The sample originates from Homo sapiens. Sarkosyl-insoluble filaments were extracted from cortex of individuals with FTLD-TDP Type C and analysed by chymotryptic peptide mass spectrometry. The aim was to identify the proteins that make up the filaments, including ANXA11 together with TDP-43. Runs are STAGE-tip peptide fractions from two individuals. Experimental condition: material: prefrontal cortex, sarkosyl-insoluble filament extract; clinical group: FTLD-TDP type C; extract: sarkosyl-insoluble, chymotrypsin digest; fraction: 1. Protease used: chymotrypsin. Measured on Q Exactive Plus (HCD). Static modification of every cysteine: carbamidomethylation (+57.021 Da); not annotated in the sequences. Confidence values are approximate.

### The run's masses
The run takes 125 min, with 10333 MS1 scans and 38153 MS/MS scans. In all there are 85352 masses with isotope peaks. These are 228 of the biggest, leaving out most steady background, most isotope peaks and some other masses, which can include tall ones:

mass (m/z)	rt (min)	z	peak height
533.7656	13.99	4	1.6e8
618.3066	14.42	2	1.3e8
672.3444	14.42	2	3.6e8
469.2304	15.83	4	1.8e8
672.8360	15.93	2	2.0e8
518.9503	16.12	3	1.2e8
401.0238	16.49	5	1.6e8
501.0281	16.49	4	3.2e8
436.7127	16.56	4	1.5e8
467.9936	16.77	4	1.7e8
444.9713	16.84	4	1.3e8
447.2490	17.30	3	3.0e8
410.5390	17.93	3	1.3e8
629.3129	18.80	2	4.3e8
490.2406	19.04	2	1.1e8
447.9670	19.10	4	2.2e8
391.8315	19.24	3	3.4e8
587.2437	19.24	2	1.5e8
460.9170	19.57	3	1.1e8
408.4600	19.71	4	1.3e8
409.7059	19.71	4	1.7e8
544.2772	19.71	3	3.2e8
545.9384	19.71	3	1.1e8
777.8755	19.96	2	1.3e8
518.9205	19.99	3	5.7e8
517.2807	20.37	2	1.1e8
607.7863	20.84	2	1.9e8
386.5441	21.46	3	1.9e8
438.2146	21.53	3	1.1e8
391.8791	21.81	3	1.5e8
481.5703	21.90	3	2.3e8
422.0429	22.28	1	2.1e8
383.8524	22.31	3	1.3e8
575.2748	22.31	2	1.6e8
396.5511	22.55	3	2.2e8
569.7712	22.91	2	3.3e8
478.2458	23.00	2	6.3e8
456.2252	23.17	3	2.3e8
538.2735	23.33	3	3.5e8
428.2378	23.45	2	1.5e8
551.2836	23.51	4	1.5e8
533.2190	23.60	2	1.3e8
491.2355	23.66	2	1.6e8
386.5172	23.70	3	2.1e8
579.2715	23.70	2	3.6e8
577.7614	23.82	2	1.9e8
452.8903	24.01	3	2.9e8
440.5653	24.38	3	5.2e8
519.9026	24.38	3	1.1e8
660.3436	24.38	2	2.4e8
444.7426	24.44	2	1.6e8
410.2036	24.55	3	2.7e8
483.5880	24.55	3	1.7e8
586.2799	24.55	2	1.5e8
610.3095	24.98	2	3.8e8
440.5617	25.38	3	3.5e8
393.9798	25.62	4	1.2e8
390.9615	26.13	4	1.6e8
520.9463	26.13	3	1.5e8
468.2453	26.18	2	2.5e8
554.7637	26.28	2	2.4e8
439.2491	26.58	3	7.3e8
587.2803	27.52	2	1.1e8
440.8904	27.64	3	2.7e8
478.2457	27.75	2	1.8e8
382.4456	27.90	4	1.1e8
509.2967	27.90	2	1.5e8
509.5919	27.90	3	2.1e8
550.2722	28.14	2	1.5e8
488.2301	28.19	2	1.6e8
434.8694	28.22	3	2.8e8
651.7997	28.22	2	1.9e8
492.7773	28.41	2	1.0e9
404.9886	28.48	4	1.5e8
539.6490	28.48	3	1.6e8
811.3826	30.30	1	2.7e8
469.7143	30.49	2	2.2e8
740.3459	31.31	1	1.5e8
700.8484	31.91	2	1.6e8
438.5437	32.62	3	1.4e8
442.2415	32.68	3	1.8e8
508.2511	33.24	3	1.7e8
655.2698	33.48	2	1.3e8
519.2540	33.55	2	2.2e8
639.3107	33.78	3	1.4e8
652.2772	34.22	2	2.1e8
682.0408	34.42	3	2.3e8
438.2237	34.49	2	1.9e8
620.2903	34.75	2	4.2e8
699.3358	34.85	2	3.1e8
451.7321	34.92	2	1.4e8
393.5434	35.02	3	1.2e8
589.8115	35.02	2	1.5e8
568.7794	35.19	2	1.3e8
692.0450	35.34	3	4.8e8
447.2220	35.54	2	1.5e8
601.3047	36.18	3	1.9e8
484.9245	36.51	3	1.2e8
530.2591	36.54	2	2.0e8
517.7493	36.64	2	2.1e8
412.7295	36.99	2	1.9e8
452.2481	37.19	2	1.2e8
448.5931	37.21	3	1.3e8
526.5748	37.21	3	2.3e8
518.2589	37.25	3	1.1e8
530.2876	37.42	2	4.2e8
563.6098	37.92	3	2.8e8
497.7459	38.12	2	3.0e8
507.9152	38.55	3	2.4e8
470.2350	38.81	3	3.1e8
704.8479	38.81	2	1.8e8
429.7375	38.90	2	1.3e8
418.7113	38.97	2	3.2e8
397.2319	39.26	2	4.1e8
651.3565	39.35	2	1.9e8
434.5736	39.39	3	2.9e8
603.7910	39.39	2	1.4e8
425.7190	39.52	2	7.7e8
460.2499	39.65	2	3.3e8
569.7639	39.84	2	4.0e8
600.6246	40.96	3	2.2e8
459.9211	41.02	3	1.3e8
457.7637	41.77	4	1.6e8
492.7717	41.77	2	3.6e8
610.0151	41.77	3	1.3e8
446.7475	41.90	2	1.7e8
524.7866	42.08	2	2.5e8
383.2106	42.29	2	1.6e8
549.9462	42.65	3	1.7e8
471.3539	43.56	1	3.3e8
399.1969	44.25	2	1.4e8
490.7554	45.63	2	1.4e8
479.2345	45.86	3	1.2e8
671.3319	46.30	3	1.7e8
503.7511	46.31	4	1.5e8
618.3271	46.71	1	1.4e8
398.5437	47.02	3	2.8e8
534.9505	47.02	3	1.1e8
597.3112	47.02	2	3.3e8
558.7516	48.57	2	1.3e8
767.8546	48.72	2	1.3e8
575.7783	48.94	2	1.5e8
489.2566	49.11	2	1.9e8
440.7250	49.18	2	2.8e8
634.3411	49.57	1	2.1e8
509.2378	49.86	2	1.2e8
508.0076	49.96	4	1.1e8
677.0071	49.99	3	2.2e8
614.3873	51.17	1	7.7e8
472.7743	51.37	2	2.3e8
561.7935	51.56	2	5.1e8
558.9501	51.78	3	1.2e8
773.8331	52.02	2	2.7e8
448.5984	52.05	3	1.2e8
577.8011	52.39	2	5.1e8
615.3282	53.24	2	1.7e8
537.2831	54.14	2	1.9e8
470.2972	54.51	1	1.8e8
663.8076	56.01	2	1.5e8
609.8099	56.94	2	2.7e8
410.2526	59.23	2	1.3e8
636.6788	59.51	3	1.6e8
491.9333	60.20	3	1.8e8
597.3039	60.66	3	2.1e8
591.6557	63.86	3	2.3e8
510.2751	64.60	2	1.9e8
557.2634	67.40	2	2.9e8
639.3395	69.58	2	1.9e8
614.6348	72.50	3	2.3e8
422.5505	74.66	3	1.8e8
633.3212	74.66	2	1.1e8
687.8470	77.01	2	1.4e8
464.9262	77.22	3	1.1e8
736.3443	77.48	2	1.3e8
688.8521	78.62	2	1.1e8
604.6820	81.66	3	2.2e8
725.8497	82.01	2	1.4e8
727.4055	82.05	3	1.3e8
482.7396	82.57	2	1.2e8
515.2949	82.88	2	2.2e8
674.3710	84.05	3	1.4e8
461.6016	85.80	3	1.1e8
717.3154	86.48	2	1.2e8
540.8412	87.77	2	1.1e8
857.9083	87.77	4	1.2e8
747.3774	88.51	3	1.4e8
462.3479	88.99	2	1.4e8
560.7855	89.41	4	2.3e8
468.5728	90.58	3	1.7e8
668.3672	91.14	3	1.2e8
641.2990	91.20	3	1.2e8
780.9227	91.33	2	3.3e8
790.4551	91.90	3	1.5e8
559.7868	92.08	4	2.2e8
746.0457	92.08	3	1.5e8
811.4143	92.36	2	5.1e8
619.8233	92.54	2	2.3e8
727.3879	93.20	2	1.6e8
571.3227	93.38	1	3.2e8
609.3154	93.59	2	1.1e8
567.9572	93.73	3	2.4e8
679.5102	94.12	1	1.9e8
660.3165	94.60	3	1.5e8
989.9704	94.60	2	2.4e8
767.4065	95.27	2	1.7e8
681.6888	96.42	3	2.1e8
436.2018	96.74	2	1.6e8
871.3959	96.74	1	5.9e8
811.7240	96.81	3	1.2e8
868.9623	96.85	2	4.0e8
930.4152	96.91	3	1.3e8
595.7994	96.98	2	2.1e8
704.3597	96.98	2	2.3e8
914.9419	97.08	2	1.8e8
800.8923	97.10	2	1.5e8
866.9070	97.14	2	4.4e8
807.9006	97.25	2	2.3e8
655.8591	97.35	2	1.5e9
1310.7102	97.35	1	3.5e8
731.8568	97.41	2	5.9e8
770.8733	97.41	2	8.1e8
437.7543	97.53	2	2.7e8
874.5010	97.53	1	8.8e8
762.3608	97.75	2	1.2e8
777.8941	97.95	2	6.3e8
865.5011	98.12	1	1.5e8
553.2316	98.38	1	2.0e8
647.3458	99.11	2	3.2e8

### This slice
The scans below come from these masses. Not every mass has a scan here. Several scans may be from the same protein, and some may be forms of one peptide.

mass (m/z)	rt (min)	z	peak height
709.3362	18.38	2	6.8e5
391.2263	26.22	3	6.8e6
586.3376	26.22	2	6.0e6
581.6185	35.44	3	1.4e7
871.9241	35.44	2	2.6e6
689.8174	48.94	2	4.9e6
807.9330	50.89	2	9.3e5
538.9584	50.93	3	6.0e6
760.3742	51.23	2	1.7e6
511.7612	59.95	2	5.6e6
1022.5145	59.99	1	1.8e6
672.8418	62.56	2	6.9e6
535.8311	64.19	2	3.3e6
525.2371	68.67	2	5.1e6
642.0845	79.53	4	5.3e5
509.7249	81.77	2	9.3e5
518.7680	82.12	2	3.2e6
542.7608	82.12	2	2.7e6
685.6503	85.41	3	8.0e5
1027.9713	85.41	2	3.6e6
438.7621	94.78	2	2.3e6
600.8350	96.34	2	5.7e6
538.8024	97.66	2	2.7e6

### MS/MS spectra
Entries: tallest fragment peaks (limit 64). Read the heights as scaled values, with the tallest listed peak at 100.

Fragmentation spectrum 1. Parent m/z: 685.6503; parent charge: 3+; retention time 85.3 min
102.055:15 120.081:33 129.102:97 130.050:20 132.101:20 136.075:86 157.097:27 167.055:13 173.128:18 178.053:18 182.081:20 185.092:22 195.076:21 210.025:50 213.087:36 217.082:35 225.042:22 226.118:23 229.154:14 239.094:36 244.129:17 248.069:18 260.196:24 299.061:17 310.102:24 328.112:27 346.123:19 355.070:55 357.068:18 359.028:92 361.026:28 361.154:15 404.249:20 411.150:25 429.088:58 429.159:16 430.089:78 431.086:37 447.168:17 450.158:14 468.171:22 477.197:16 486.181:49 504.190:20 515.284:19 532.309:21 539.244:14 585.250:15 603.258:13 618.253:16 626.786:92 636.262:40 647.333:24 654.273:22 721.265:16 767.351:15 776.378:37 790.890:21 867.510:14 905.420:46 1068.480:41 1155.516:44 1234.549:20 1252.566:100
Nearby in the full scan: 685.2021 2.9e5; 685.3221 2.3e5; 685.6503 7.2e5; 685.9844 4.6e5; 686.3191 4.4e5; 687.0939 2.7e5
Candidate peptides:
1. (+42.01)-STDTGVSLPSYEEDQGSKL (prob. 99%)
Peak identities: y_1 (132.10), y_2 (260.20), y_4 (404.25), y_5 (532.31), y_6 (647.33), y_7 (776.38), y_8 (905.42), y_9 (1068.48), y_10 (1155.52), y_11 (1252.57), y_11++ (626.79), b_1 (130.05), b_3 (346.12), b_4 (447.17), b_5 (504.19), b_6 (603.26), y_5-NH3 (515.28), y_11-H2O (1234.55), b_2-H2O (213.09), b_3-H2O (328.11), b_4-H2O (429.16), b_5-H2O (486.18), b_6-H2O (585.25), a_1 (102.06), internal-GV-CO (129.10), internal-GV (157.10), internal-PS (185.09), internal-TD (217.08), internal-GVS-H2O (226.12), internal-GVS (244.13), internal-PSYE (477.20), internal-PSYEED (721.27), imm Y (136.08)

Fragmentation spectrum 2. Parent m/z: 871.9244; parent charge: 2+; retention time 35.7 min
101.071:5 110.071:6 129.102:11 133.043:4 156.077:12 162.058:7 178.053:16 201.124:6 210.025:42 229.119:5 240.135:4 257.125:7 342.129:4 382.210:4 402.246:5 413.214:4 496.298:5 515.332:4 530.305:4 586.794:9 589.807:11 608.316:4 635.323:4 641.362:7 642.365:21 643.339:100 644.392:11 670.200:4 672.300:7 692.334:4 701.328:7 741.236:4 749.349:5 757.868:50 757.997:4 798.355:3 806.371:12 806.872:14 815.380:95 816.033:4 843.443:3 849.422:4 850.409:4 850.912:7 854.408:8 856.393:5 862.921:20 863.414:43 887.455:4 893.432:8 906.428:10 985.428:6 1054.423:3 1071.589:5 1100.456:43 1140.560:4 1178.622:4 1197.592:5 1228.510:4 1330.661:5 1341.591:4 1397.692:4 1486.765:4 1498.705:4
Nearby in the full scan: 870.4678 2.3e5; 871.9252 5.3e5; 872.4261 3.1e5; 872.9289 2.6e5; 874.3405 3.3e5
Candidate peptides:
1. VEGGDAGNREDQINRL (prob. 99%)
Peak identities: y_3 (402.25), y_4 (515.33), y_7 (887.46), y_11++ (643.34), y_14++ (757.87), b_2 (229.12), b_9 (856.39), b_10 (985.43), b_11 (1100.46), b_12 (1228.51), b_13 (1341.59), b_15++ (806.37), y_9-NH3 (1140.56), y_10-NH3 (1197.59), y_12-NH3++ (692.33), y_14-NH3++ (749.35), a_2 (201.12), precursor-H2O++ (862.92), precursor-NH3++ (863.41), imm Q (101.07), b_15++ isotope (806.87)

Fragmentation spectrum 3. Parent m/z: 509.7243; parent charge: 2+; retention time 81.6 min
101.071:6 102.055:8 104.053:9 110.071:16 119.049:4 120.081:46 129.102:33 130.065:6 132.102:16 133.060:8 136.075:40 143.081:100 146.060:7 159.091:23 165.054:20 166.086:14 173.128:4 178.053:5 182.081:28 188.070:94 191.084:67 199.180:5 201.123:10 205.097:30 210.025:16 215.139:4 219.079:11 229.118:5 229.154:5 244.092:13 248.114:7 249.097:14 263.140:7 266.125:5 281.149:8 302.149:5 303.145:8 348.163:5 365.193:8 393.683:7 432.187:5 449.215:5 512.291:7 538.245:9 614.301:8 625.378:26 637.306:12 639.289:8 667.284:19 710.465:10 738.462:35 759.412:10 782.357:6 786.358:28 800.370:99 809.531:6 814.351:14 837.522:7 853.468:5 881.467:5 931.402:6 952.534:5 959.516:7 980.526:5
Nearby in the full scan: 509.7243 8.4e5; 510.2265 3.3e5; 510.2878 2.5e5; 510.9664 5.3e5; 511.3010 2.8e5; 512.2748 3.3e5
Candidate peptides:
1. SMYREFW (prob. 99%)
Peak identities: y_1 (205.10), y_4 (637.31), y_5 (800.37), y_6 (931.40), b_2 (219.08), b_4 (538.25), b_5 (667.28), b_6 (814.35), y_5-H2O (782.36), a_2 (191.08), a_5 (639.29), a_6 (786.36), internal-YRE (449.22), imm E (102.06), imm M (104.05), imm F (120.08), imm Y (136.08), imm W (159.09)

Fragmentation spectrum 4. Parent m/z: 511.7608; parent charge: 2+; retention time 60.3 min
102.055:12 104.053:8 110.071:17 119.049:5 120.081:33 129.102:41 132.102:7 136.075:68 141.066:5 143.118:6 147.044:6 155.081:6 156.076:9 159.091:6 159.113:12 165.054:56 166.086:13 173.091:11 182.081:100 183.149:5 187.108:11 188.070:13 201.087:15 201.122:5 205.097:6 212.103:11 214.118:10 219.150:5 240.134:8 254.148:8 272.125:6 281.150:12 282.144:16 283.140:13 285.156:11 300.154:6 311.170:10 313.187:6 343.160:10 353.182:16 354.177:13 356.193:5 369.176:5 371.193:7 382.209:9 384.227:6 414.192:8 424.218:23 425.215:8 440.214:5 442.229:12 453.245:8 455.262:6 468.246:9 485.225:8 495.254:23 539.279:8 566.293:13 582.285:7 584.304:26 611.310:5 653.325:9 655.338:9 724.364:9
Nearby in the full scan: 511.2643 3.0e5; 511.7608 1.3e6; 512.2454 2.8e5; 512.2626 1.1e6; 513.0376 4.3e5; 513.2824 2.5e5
Candidate peptides:
1. EAVAAAAASVY (prob. 99%)
Peak identities: y_1 (182.08), y_2 (281.15), b_2 (201.09), b_3 (300.15), b_4 (371.19), b_5 (442.23), b_7 (584.30), b_8 (655.34), b_3-H2O (282.14), b_4-H2O (353.18), b_5-H2O (424.22), b_6-H2O (495.25), b_7-H2O (566.29), b_9-H2O (724.36), a_1 (102.06), a_2 (173.09), internal-SV-CO (159.11), internal-SV (187.11), internal-AAA (214.12), internal-AAAA (285.16), internal-AVAA (313.19), imm Y (136.08)

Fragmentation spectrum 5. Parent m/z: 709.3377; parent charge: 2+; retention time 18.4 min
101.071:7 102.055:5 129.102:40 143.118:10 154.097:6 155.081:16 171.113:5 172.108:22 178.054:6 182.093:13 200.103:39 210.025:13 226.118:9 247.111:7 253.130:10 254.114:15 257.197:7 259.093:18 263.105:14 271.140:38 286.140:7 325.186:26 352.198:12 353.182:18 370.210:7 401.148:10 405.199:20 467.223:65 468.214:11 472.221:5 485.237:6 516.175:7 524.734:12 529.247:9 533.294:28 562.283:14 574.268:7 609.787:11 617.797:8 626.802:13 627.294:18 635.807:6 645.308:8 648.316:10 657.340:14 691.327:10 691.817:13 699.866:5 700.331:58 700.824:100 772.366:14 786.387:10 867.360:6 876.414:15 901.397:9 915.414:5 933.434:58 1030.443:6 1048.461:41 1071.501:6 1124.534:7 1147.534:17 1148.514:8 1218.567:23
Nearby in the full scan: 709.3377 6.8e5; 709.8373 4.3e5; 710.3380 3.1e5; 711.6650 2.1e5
Candidate peptides:
1. QAAVDGPMDKKEE (prob. 99%)
Peak identities: y_3 (405.20), y_4 (533.29), y_5 (648.32), y_7 (876.41), y_8 (933.43), y_8++ (467.22), y_9 (1048.46), y_9++ (524.73), y_10 (1147.53), y_10++ (574.27), y_11 (1218.57), y_11++ (609.79), y_12++ (645.31), b_2 (200.10), b_3 (271.14), b_4 (370.21), b_5 (485.24), b_12++ (635.81), y_2-H2O (259.09), y_9-H2O (1030.44), b_2-H2O (182.09), b_3-H2O (253.13), b_3-NH3 (254.11), b_4-H2O (352.20), b_4-NH3 (353.18), b_5-NH3 (468.21), b_9-H2O (867.36), b_11-NH3 (1124.53), b_11-H2O++ (562.28), b_12-H2O++ (626.80), b_12-NH3++ (627.29), a_1 (101.07), a_2 (172.11), precursor-H2O++ (700.33), precursor-NH3++ (700.82), internal-AV-CO (143.12), internal-GP (155.08), internal-AV (171.11), internal-KK (257.20), internal-AVD (286.14), internal-DGPM (401.15), internal-PMDK (472.22), imm E (102.06)

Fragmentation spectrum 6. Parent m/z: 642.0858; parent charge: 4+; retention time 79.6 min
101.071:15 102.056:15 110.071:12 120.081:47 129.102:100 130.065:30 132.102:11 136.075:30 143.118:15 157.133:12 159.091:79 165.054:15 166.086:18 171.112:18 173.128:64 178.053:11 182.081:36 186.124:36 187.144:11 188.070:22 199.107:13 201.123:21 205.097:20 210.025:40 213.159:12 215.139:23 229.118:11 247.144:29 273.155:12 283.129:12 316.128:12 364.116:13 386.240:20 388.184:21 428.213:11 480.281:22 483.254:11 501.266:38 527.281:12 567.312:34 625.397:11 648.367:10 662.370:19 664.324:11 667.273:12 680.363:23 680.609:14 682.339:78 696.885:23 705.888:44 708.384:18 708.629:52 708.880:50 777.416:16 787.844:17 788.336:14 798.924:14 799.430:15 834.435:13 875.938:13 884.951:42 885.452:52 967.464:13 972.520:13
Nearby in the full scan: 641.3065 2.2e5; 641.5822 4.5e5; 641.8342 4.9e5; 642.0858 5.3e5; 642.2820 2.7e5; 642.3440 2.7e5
Candidate peptides:
1. TPTQVKNRPTSISWDGLDSGKLY isolated at M+2 (prob. 99%)
Peak identities: y_1 (182.08), y_4 (480.28), y_5 (567.31), y_6 (682.34), y_9 (967.46), b_2 (199.11), b_4 (428.21), b_5 (527.28), b_12++ (662.37), b_13++ (705.89), b_14++ (798.92), b_16++ (884.95), y_6-H2O (664.32), y_7-H2O (777.42), y_8-H2O (834.44), b_13-H2O++ (696.89), b_16-H2O++ (875.94), a_2 (171.11), internal-SGK (273.16), internal-SGKL (386.24), internal-DSGK (388.18), imm Q (101.07), imm Y (136.08), imm W (159.09), b_14++ isotope (799.43), b_16++ isotope (885.45)

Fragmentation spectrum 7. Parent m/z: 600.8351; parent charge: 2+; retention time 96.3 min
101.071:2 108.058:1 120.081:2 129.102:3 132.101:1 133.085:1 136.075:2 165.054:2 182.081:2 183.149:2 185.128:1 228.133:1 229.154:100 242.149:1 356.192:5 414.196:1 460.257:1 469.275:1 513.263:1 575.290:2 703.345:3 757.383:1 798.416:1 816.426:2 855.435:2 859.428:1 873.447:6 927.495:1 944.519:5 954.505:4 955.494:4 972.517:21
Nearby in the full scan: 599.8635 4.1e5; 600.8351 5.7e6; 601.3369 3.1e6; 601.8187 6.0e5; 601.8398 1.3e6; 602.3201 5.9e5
Candidate peptides:
1. KSMLDQLGVPL (prob. 99%)
Peak identities: y_1 (132.10), y_2 (229.15), b_4 (460.26), b_5 (575.29), b_6 (703.35), b_7 (816.43), b_8 (873.45), b_9 (972.52), b_7-H2O (798.42), b_8-H2O (855.44), b_9-H2O (954.51), b_9-NH3 (955.49), a_9 (944.52), internal-QL (242.15), internal-DQLG (414.20), imm Q (101.07)

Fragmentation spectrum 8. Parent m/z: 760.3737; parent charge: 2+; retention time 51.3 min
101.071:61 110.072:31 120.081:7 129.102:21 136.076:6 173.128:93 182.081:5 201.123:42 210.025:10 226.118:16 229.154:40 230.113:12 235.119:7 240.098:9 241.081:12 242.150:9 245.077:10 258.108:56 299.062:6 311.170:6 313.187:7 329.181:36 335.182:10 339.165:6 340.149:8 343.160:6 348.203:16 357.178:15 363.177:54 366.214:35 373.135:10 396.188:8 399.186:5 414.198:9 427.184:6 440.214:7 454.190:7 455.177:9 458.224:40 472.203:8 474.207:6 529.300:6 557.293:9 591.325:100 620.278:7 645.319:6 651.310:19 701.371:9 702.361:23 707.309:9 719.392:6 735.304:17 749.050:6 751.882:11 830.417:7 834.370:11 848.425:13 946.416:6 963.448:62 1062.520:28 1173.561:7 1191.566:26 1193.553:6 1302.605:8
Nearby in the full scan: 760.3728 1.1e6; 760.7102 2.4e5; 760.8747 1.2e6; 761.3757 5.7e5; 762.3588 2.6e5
Candidate peptides:
1. SLQEVDEQPQHPL (prob. 99%)
Peak identities: y_2 (229.15), y_3 (366.21), y_5 (591.33), y_7 (848.43), y_8 (963.45), y_9 (1062.52), y_10 (1191.57), b_2 (201.12), b_3 (329.18), b_4 (458.22), b_5 (557.29), y_3-H2O (348.20), y_6-NH3 (702.36), y_7-H2O (830.42), y_10-H2O (1173.56), y_11-NH3 (1302.61), y_11-H2O++ (651.31), b_3-H2O (311.17), b_4-H2O (440.21), a_2 (173.13), a_5 (529.30), internal-QP (226.12), internal-QE-CO (230.11), internal-HP (235.12), internal-QE-H2O (240.10), internal-LQ (242.15), internal-DE (245.08), internal-QE (258.11), internal-QEV-H2O (339.17), internal-QEV (357.18), internal-PQH (363.18), internal-DEQ (373.14), internal-QEVD (472.20), imm Q (101.07), imm H (110.07)

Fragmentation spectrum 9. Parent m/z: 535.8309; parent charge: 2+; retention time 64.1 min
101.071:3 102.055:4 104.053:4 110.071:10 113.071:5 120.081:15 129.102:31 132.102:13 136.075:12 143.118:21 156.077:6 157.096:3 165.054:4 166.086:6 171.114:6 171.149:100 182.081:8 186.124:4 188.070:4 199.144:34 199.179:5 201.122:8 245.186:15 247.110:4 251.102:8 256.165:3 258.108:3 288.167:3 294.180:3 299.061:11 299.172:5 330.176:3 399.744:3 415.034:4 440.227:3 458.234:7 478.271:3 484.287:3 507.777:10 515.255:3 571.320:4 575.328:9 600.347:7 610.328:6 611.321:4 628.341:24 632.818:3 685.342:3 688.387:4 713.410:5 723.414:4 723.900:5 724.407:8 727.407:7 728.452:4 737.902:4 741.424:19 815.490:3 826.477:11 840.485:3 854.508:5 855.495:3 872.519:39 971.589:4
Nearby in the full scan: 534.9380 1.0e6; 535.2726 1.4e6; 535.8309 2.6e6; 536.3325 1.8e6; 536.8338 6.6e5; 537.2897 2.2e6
Candidate peptides:
1. VVGSGKQGILL (prob. 99%)
Peak identities: y_1 (132.10), y_2 (245.19), y_8 (815.49), y_9 (872.52), y_10 (971.59), b_2 (199.14), b_3 (256.17), b_9 (826.48), y_9-H2O (854.51), y_9-NH3 (855.50), a_2 (171.15), internal-QGI (299.17), internal-GSGK (330.18), imm Q (101.07)

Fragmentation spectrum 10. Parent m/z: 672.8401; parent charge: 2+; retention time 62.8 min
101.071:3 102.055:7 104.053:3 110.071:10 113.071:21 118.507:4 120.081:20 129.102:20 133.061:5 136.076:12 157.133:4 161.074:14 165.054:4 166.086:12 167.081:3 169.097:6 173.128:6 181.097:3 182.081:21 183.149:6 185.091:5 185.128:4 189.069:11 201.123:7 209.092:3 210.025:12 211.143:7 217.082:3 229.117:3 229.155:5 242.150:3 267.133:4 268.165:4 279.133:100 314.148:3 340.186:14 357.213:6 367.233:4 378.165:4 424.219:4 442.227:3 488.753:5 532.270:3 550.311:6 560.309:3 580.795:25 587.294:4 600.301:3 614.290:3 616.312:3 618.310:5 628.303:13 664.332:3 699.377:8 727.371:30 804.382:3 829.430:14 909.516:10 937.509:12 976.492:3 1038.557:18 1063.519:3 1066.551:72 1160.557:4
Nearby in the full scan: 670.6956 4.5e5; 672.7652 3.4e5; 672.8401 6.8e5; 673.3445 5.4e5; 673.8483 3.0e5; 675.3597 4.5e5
Candidate peptides:
1. RAAAEEVPIEPY (prob. 90%)
Peak identities: y_1 (182.08), y_2 (279.13), y_5 (618.31), b_6 (628.30), b_7 (727.37), b_9 (937.51), b_10 (1066.55), y_5-H2O (600.30), a_7 (699.38), a_9 (909.52), a_10 (1038.56), precursor-NH3++ (664.33), internal-PI-CO (183.15), internal-EV-CO (201.12), internal-PI (211.14), internal-EV (229.12), internal-PIE (340.19), imm E (102.06), imm Y (136.08)

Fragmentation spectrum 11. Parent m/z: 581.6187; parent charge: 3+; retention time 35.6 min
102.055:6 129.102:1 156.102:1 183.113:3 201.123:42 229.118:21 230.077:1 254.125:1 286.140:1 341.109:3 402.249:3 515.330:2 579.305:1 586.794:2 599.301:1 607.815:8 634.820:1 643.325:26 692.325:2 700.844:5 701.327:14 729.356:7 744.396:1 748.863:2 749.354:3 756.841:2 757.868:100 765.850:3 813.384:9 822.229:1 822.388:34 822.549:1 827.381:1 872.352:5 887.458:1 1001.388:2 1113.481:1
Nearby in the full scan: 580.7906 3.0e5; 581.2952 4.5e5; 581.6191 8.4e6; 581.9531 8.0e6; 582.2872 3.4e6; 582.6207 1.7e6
Same neutral mass as scan 2, in a different charge state and at about the same time. The peaks in common include that scan's b_2, y_3, y_4, y_7 and y_14++.
Candidate peptides:
1. VEGGDAGNREDQINRL (prob. 99%)
Peak identities: y_3 (402.25), y_4 (515.33), y_7 (887.46), y_9++ (579.31), y_10++ (607.82), y_12++ (700.84), y_13++ (729.36), y_14++ (757.87), y_15++ (822.39), b_2 (229.12), b_3 (286.14), y_10-NH3++ (599.30), y_11-NH3++ (634.82), y_14-H2O++ (748.86), y_14-NH3++ (749.35), y_15-H2O++ (813.38), a_2 (201.12), internal-GGD (230.08), imm E (102.06)

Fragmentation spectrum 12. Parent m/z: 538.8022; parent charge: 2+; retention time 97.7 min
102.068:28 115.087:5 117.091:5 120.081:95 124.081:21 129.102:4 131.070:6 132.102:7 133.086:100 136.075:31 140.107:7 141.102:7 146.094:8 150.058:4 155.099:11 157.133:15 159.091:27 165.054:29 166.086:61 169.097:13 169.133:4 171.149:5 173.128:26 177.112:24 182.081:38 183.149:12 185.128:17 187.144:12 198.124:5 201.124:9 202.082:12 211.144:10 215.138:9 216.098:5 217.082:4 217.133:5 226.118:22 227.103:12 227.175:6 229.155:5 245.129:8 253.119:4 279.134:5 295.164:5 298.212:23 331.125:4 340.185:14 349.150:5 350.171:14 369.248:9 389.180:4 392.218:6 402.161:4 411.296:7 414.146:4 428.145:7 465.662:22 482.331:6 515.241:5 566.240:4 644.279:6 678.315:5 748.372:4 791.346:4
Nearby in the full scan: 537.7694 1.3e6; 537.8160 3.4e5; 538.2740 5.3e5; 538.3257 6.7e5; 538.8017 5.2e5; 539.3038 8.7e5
Candidate peptides:
1. ALLLANTDVF (prob. 85%)
2. something else (prob. 15%)
Peak identities: y_1 (166.09), b_2 (185.13), b_3 (298.21), b_4 (411.30), b_5 (482.33), a_2 (157.13), internal-NTD (331.13), internal-ANTD (402.16), imm F (120.08)

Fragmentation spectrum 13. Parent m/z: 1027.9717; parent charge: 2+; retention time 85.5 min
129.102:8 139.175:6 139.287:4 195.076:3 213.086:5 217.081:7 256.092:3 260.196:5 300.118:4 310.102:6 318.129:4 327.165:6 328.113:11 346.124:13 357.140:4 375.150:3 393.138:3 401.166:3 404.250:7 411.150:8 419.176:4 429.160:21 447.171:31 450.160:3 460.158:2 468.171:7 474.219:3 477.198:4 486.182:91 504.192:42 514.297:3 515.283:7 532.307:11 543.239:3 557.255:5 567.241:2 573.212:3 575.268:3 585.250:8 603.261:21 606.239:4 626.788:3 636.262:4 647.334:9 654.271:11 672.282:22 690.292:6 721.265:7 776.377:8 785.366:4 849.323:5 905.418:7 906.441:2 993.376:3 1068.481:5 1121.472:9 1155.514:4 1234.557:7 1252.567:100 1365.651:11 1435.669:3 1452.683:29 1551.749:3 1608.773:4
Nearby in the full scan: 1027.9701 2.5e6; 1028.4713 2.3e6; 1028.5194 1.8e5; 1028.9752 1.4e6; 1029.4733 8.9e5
The same neutral mass as scan 1, in a different charge state and at about the same time. Recurring here: scan 1's y_5, y_6, y_7, y_8, y_9, y_10, y_11 and y_11++.
Candidate peptides:
1. (+42.01)-STDTGVSLPSYEEDQGSKL (prob. 99%)
Peak identities: y_2 (260.20), y_4 (404.25), y_5 (532.31), y_6 (647.33), y_7 (776.38), y_8 (905.42), y_9 (1068.48), y_10 (1155.51), y_11 (1252.57), y_11++ (626.79), y_12 (1365.65), y_13 (1452.68), y_14 (1551.75), y_15 (1608.77), b_3 (346.12), b_4 (447.17), b_5 (504.19), b_6 (603.26), b_7 (690.29), y_5-H2O (514.30), y_5-NH3 (515.28), y_11-H2O (1234.56), b_2-H2O (213.09), b_3-H2O (328.11), b_4-H2O (429.16), b_5-H2O (486.18), b_6-H2O (585.25), b_7-H2O (672.28), b_8-H2O (785.37), a_3 (318.13), a_4 (419.18), a_6 (575.27), internal-TD (217.08), internal-TDTG (375.15), internal-PSYE (477.20), internal-PSYEE (606.24), internal-PSYEED (721.27)

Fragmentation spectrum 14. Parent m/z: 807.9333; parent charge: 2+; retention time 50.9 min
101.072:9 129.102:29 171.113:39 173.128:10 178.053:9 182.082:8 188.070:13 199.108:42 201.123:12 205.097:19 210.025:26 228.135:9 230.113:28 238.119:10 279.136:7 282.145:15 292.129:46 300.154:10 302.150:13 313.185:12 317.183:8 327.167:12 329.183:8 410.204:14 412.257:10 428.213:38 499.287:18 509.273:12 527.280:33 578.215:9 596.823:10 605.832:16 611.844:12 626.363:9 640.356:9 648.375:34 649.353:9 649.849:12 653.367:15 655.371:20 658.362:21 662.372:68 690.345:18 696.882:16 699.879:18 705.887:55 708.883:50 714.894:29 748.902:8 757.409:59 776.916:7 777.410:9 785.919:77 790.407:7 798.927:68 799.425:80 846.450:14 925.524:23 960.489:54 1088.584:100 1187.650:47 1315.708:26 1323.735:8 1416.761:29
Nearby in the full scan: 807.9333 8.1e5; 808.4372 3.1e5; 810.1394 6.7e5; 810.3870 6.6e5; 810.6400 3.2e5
Candidate peptides:
1. TPTQVKNRPTSISW (prob. 99%)
Peak identities: y_1 (205.10), y_2 (292.13), y_6 (690.35), y_7 (846.45), y_8 (960.49), y_9 (1088.58), y_10 (1187.65), y_11 (1315.71), y_11++ (658.36), y_12 (1416.76), y_12++ (708.88), y_13++ (757.41), b_2 (199.11), b_3 (300.15), b_4 (428.21), b_5 (527.28), b_6 (655.37), b_8 (925.52), b_11++ (605.83), b_12 (1323.74), b_12++ (662.37), b_13++ (705.89), y_11-H2O++ (649.35), y_11-NH3++ (649.85), y_12-H2O++ (699.88), y_13-NH3++ (748.90), b_3-H2O (282.15), b_4-H2O (410.20), b_5-H2O (509.27), b_11-H2O++ (596.82), b_12-H2O++ (653.37), b_13-H2O++ (696.88), a_2 (171.11), a_5 (499.29), precursor-H2O++ (798.93), precursor-NH3++ (799.43), internal-SI-CO (173.13), internal-SI (201.12), internal-QV (228.14), internal-TQ (230.11), internal-PTQ (327.17), internal-TQV (329.18), imm Q (101.07)

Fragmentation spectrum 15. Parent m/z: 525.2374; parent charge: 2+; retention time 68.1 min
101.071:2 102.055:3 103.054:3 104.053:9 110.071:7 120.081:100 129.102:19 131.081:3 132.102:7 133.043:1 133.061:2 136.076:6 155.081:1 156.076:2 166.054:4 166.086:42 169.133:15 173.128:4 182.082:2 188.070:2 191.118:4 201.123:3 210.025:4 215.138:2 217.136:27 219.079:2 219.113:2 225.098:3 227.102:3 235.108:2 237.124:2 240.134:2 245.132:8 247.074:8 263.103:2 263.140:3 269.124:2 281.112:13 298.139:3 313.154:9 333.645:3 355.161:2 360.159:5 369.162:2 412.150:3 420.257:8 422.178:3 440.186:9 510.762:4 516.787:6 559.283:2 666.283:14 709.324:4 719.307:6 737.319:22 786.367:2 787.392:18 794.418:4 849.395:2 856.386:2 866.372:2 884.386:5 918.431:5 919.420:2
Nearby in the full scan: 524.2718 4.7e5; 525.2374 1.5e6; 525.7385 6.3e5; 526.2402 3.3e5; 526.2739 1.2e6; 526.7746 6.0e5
Candidate peptides:
1. HSQSPEAFF (prob. 99%)
Peak identities: y_1 (166.09), y_2 (313.15), b_2 (225.10), b_4 (440.19), b_5++ (269.12), b_6 (666.28), b_6++ (333.65), b_7 (737.32), b_7++ (369.16), b_8 (884.39), b_4-H2O (422.18), b_7-H2O (719.31), b_7-H2O++ (360.16), b_8-H2O (866.37), a_7 (709.32), internal-AF-CO (191.12), internal-AF (219.11), internal-PE (227.10), internal-PEA (298.14), imm Q (101.07), imm E (102.06), imm H (110.07), imm F (120.08)

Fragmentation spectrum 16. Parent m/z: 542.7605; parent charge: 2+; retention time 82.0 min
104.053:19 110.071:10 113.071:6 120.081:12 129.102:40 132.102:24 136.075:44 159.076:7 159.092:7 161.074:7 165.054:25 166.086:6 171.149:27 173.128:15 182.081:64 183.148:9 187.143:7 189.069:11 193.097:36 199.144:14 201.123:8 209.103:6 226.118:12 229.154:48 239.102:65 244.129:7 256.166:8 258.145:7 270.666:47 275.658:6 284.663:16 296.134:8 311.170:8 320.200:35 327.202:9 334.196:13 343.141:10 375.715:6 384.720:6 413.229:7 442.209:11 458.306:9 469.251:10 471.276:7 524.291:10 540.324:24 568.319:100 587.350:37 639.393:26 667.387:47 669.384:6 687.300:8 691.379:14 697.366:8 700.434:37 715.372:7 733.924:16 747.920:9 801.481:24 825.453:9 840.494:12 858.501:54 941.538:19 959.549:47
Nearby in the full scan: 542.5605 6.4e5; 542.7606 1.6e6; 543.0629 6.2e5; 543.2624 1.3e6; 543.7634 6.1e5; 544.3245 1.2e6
Candidate peptides:
1. VVGAMTVGMGY (prob. 99%)
Peak identities: y_1 (182.08), y_2 (239.10), b_2 (199.14), b_3 (256.17), b_4 (327.20), b_8 (715.37), b_8-H2O (697.37), a_2 (171.15), internal-TVG (258.15), imm M (104.05), imm Y (136.08)

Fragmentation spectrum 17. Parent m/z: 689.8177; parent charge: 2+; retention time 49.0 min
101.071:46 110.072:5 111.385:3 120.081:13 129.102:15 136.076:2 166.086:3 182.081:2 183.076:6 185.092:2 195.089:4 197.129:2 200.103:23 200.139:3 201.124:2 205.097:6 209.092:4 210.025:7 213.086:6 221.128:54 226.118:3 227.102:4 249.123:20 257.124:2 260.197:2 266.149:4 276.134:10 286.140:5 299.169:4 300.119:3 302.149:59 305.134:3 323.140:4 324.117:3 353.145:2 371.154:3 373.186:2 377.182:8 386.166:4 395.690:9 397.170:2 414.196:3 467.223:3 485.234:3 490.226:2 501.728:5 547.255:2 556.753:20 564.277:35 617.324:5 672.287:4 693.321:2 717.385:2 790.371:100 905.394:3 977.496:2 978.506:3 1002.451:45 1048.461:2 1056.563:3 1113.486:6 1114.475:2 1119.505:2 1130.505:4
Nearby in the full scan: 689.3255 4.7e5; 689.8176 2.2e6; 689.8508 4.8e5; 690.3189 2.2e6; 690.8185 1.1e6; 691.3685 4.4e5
Candidate peptides:
1. TFQPDPEPREY (prob. 99%)
Peak identities: y_1 (182.08), y_3 (467.22), y_4 (564.28), y_5 (693.32), y_6 (790.37), y_6++ (395.69), y_7 (905.39), y_8 (1002.45), y_8++ (501.73), y_9 (1130.51), b_2 (249.12), b_3 (377.18), y_4-NH3 (547.26), y_9-NH3 (1113.49), y_9-H2O++ (556.75), a_2 (221.13), internal-PD-CO (185.09), internal-PE-H2O (209.09), internal-PD (213.09), internal-QP (226.12), internal-PE (227.10), internal-FQ (276.13), internal-FQP (373.19), imm Q (101.07), imm F (120.08), imm Y (136.08)

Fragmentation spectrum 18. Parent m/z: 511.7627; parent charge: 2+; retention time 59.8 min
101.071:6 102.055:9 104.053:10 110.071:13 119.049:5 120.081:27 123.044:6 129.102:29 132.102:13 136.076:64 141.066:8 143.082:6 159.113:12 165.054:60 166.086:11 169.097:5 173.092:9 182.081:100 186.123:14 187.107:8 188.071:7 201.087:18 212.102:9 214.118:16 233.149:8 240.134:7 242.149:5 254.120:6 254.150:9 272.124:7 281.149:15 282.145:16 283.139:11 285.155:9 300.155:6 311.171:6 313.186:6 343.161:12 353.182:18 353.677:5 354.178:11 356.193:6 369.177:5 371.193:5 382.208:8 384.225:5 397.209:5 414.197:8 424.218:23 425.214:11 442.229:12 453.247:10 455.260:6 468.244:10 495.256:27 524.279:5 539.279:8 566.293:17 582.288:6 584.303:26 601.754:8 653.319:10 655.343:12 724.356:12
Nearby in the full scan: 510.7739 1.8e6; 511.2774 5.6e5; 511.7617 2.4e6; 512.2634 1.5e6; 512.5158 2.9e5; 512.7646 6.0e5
The same precursor as scan 4. Shared peaks include scan 4's b_2, b_3, b_4, b_5, b_7, b_8, y_1 and y_2.
Candidate peptides:
1. EAVAAAAASVY (prob. 99%)
Peak identities: y_1 (182.08), y_2 (281.15), b_2 (201.09), b_3 (300.16), b_4 (371.19), b_5 (442.23), b_7 (584.30), b_8 (655.34), b_3-H2O (282.15), b_4-H2O (353.18), b_5-H2O (424.22), b_6-H2O (495.26), b_7-H2O (566.29), b_9-H2O (724.36), a_1 (102.06), a_2 (173.09), internal-AA (143.08), internal-SV-CO (159.11), internal-SV-H2O (169.10), internal-SV (187.11), internal-AAA (214.12), internal-AVA (242.15), internal-AAAA (285.16), internal-AVAA (313.19), imm Y (136.08)

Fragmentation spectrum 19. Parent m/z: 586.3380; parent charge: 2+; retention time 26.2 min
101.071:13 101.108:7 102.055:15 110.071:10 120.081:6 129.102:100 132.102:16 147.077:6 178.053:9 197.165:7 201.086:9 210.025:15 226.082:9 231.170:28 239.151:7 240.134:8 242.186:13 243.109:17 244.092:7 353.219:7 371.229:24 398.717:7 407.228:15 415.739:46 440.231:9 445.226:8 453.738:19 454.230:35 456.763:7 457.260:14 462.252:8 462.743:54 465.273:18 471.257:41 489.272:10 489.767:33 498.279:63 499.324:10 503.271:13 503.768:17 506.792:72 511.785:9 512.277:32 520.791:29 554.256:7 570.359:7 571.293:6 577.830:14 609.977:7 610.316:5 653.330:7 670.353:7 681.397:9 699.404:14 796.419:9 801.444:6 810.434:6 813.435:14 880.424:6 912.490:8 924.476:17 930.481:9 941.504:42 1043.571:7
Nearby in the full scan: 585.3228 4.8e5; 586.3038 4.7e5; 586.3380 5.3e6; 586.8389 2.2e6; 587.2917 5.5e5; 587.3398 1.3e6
Candidate peptides:
1. KLEKAENQVL (prob. 99%)
Peak identities: y_1 (132.10), y_2 (231.17), y_7 (801.44), y_8 (930.48), y_9 (1043.57), b_2 (242.19), b_3 (371.23), b_4 (499.32), b_5 (570.36), b_6 (699.40), b_7++ (407.23), b_8 (941.50), b_8++ (471.26), b_9++ (520.79), b_3-H2O (353.22), b_6-H2O (681.40), b_7-NH3 (796.42), b_7-NH3++ (398.72), b_8-NH3 (924.48), b_8-H2O++ (462.25), b_8-NH3++ (462.74), b_9-H2O++ (511.79), b_9-NH3++ (512.28), a_1 (101.11), precursor-NH3++ (577.83), internal-AE (201.09), internal-EN-H2O (226.08), internal-NQ (243.11), internal-EN (244.09), imm Q (101.07), imm E (102.06)

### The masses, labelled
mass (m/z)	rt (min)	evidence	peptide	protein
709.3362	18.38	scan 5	QAAVDGPMDKKEE	BCAP31
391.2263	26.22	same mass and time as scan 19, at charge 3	KLEKAENQVL	BCAP31
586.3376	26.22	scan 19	KLEKAENQVL	BCAP31
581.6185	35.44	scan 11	VEGGDAGNREDQINRL	RPL7
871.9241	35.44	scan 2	VEGGDAGNREDQINRL	RPL7
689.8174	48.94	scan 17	TFQPDPEPREY	BCKDHB
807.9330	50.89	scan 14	TPTQVKNRPTSISW	PEBP1
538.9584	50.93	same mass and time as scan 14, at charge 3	TPTQVKNRPTSISW	PEBP1
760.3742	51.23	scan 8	SLQEVDEQPQHPL	PEBP1
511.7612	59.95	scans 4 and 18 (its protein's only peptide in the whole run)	EAVAAAAASVY	RBM4 (rests on one peptide)
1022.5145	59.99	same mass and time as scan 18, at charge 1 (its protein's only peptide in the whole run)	EAVAAAAASVY	RBM4 (rests on one peptide)
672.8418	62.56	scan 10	RAAAEEVPIEPY	BCKDHB
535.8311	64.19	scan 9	VVGSGKQGILL	PRXL2A
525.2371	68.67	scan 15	HSQSPEAFF	BCKDHB
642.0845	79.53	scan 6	TPTQVKNRPTSISWDGLDSGKLY isolated at M+2	PEBP1
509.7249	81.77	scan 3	SMYREFW	HIGD1A
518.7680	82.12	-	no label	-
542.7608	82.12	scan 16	VVGAMTVGMGY	HIGD1A
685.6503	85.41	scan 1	(+42.01)-STDTGVSLPSYEEDQGSKL	HIGD1A
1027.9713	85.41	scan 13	(+42.01)-STDTGVSLPSYEEDQGSKL	HIGD1A
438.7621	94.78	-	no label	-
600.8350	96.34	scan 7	KSMLDQLGVPL	PRXL2A
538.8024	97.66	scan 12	ALLLANTDVF	PRXL2A

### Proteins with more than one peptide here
- Scans 1, 3, 13 and 16: 3 peptides of HIG1 domain family member 1A, mitochondrial (HIGD1A, Q9Y241). These scans cover residues 2-20 and 71-88 of its 93 residues.
- Scans 5 and 19: 2 peptides of B-cell receptor-associated protein 31 (BCAP31, P51572). These scans cover residues 201-210 and 234-246 of its 246 residues.
- Scans 6, 8 and 14: 3 peptides of Phosphatidylethanolamine-binding protein 1 (PEBP1, P30086). These scans cover residues 13-25 and 42-64 of its 187 residues.
- Scans 7, 9 and 12: 3 peptides of Peroxiredoxin-like 2A (PRXL2A, Q9BRX8). These scans cover residues 28-37, 99-109 and 186-196 of its 229 residues.
- Scans 10, 15 and 17: 3 peptides of 2-oxoisovalerate dehydrogenase subunit beta, mitochondrial (BCKDHB, P21953). These scans cover residues 55-65, 196-204 and 245-256 of its 392 residues.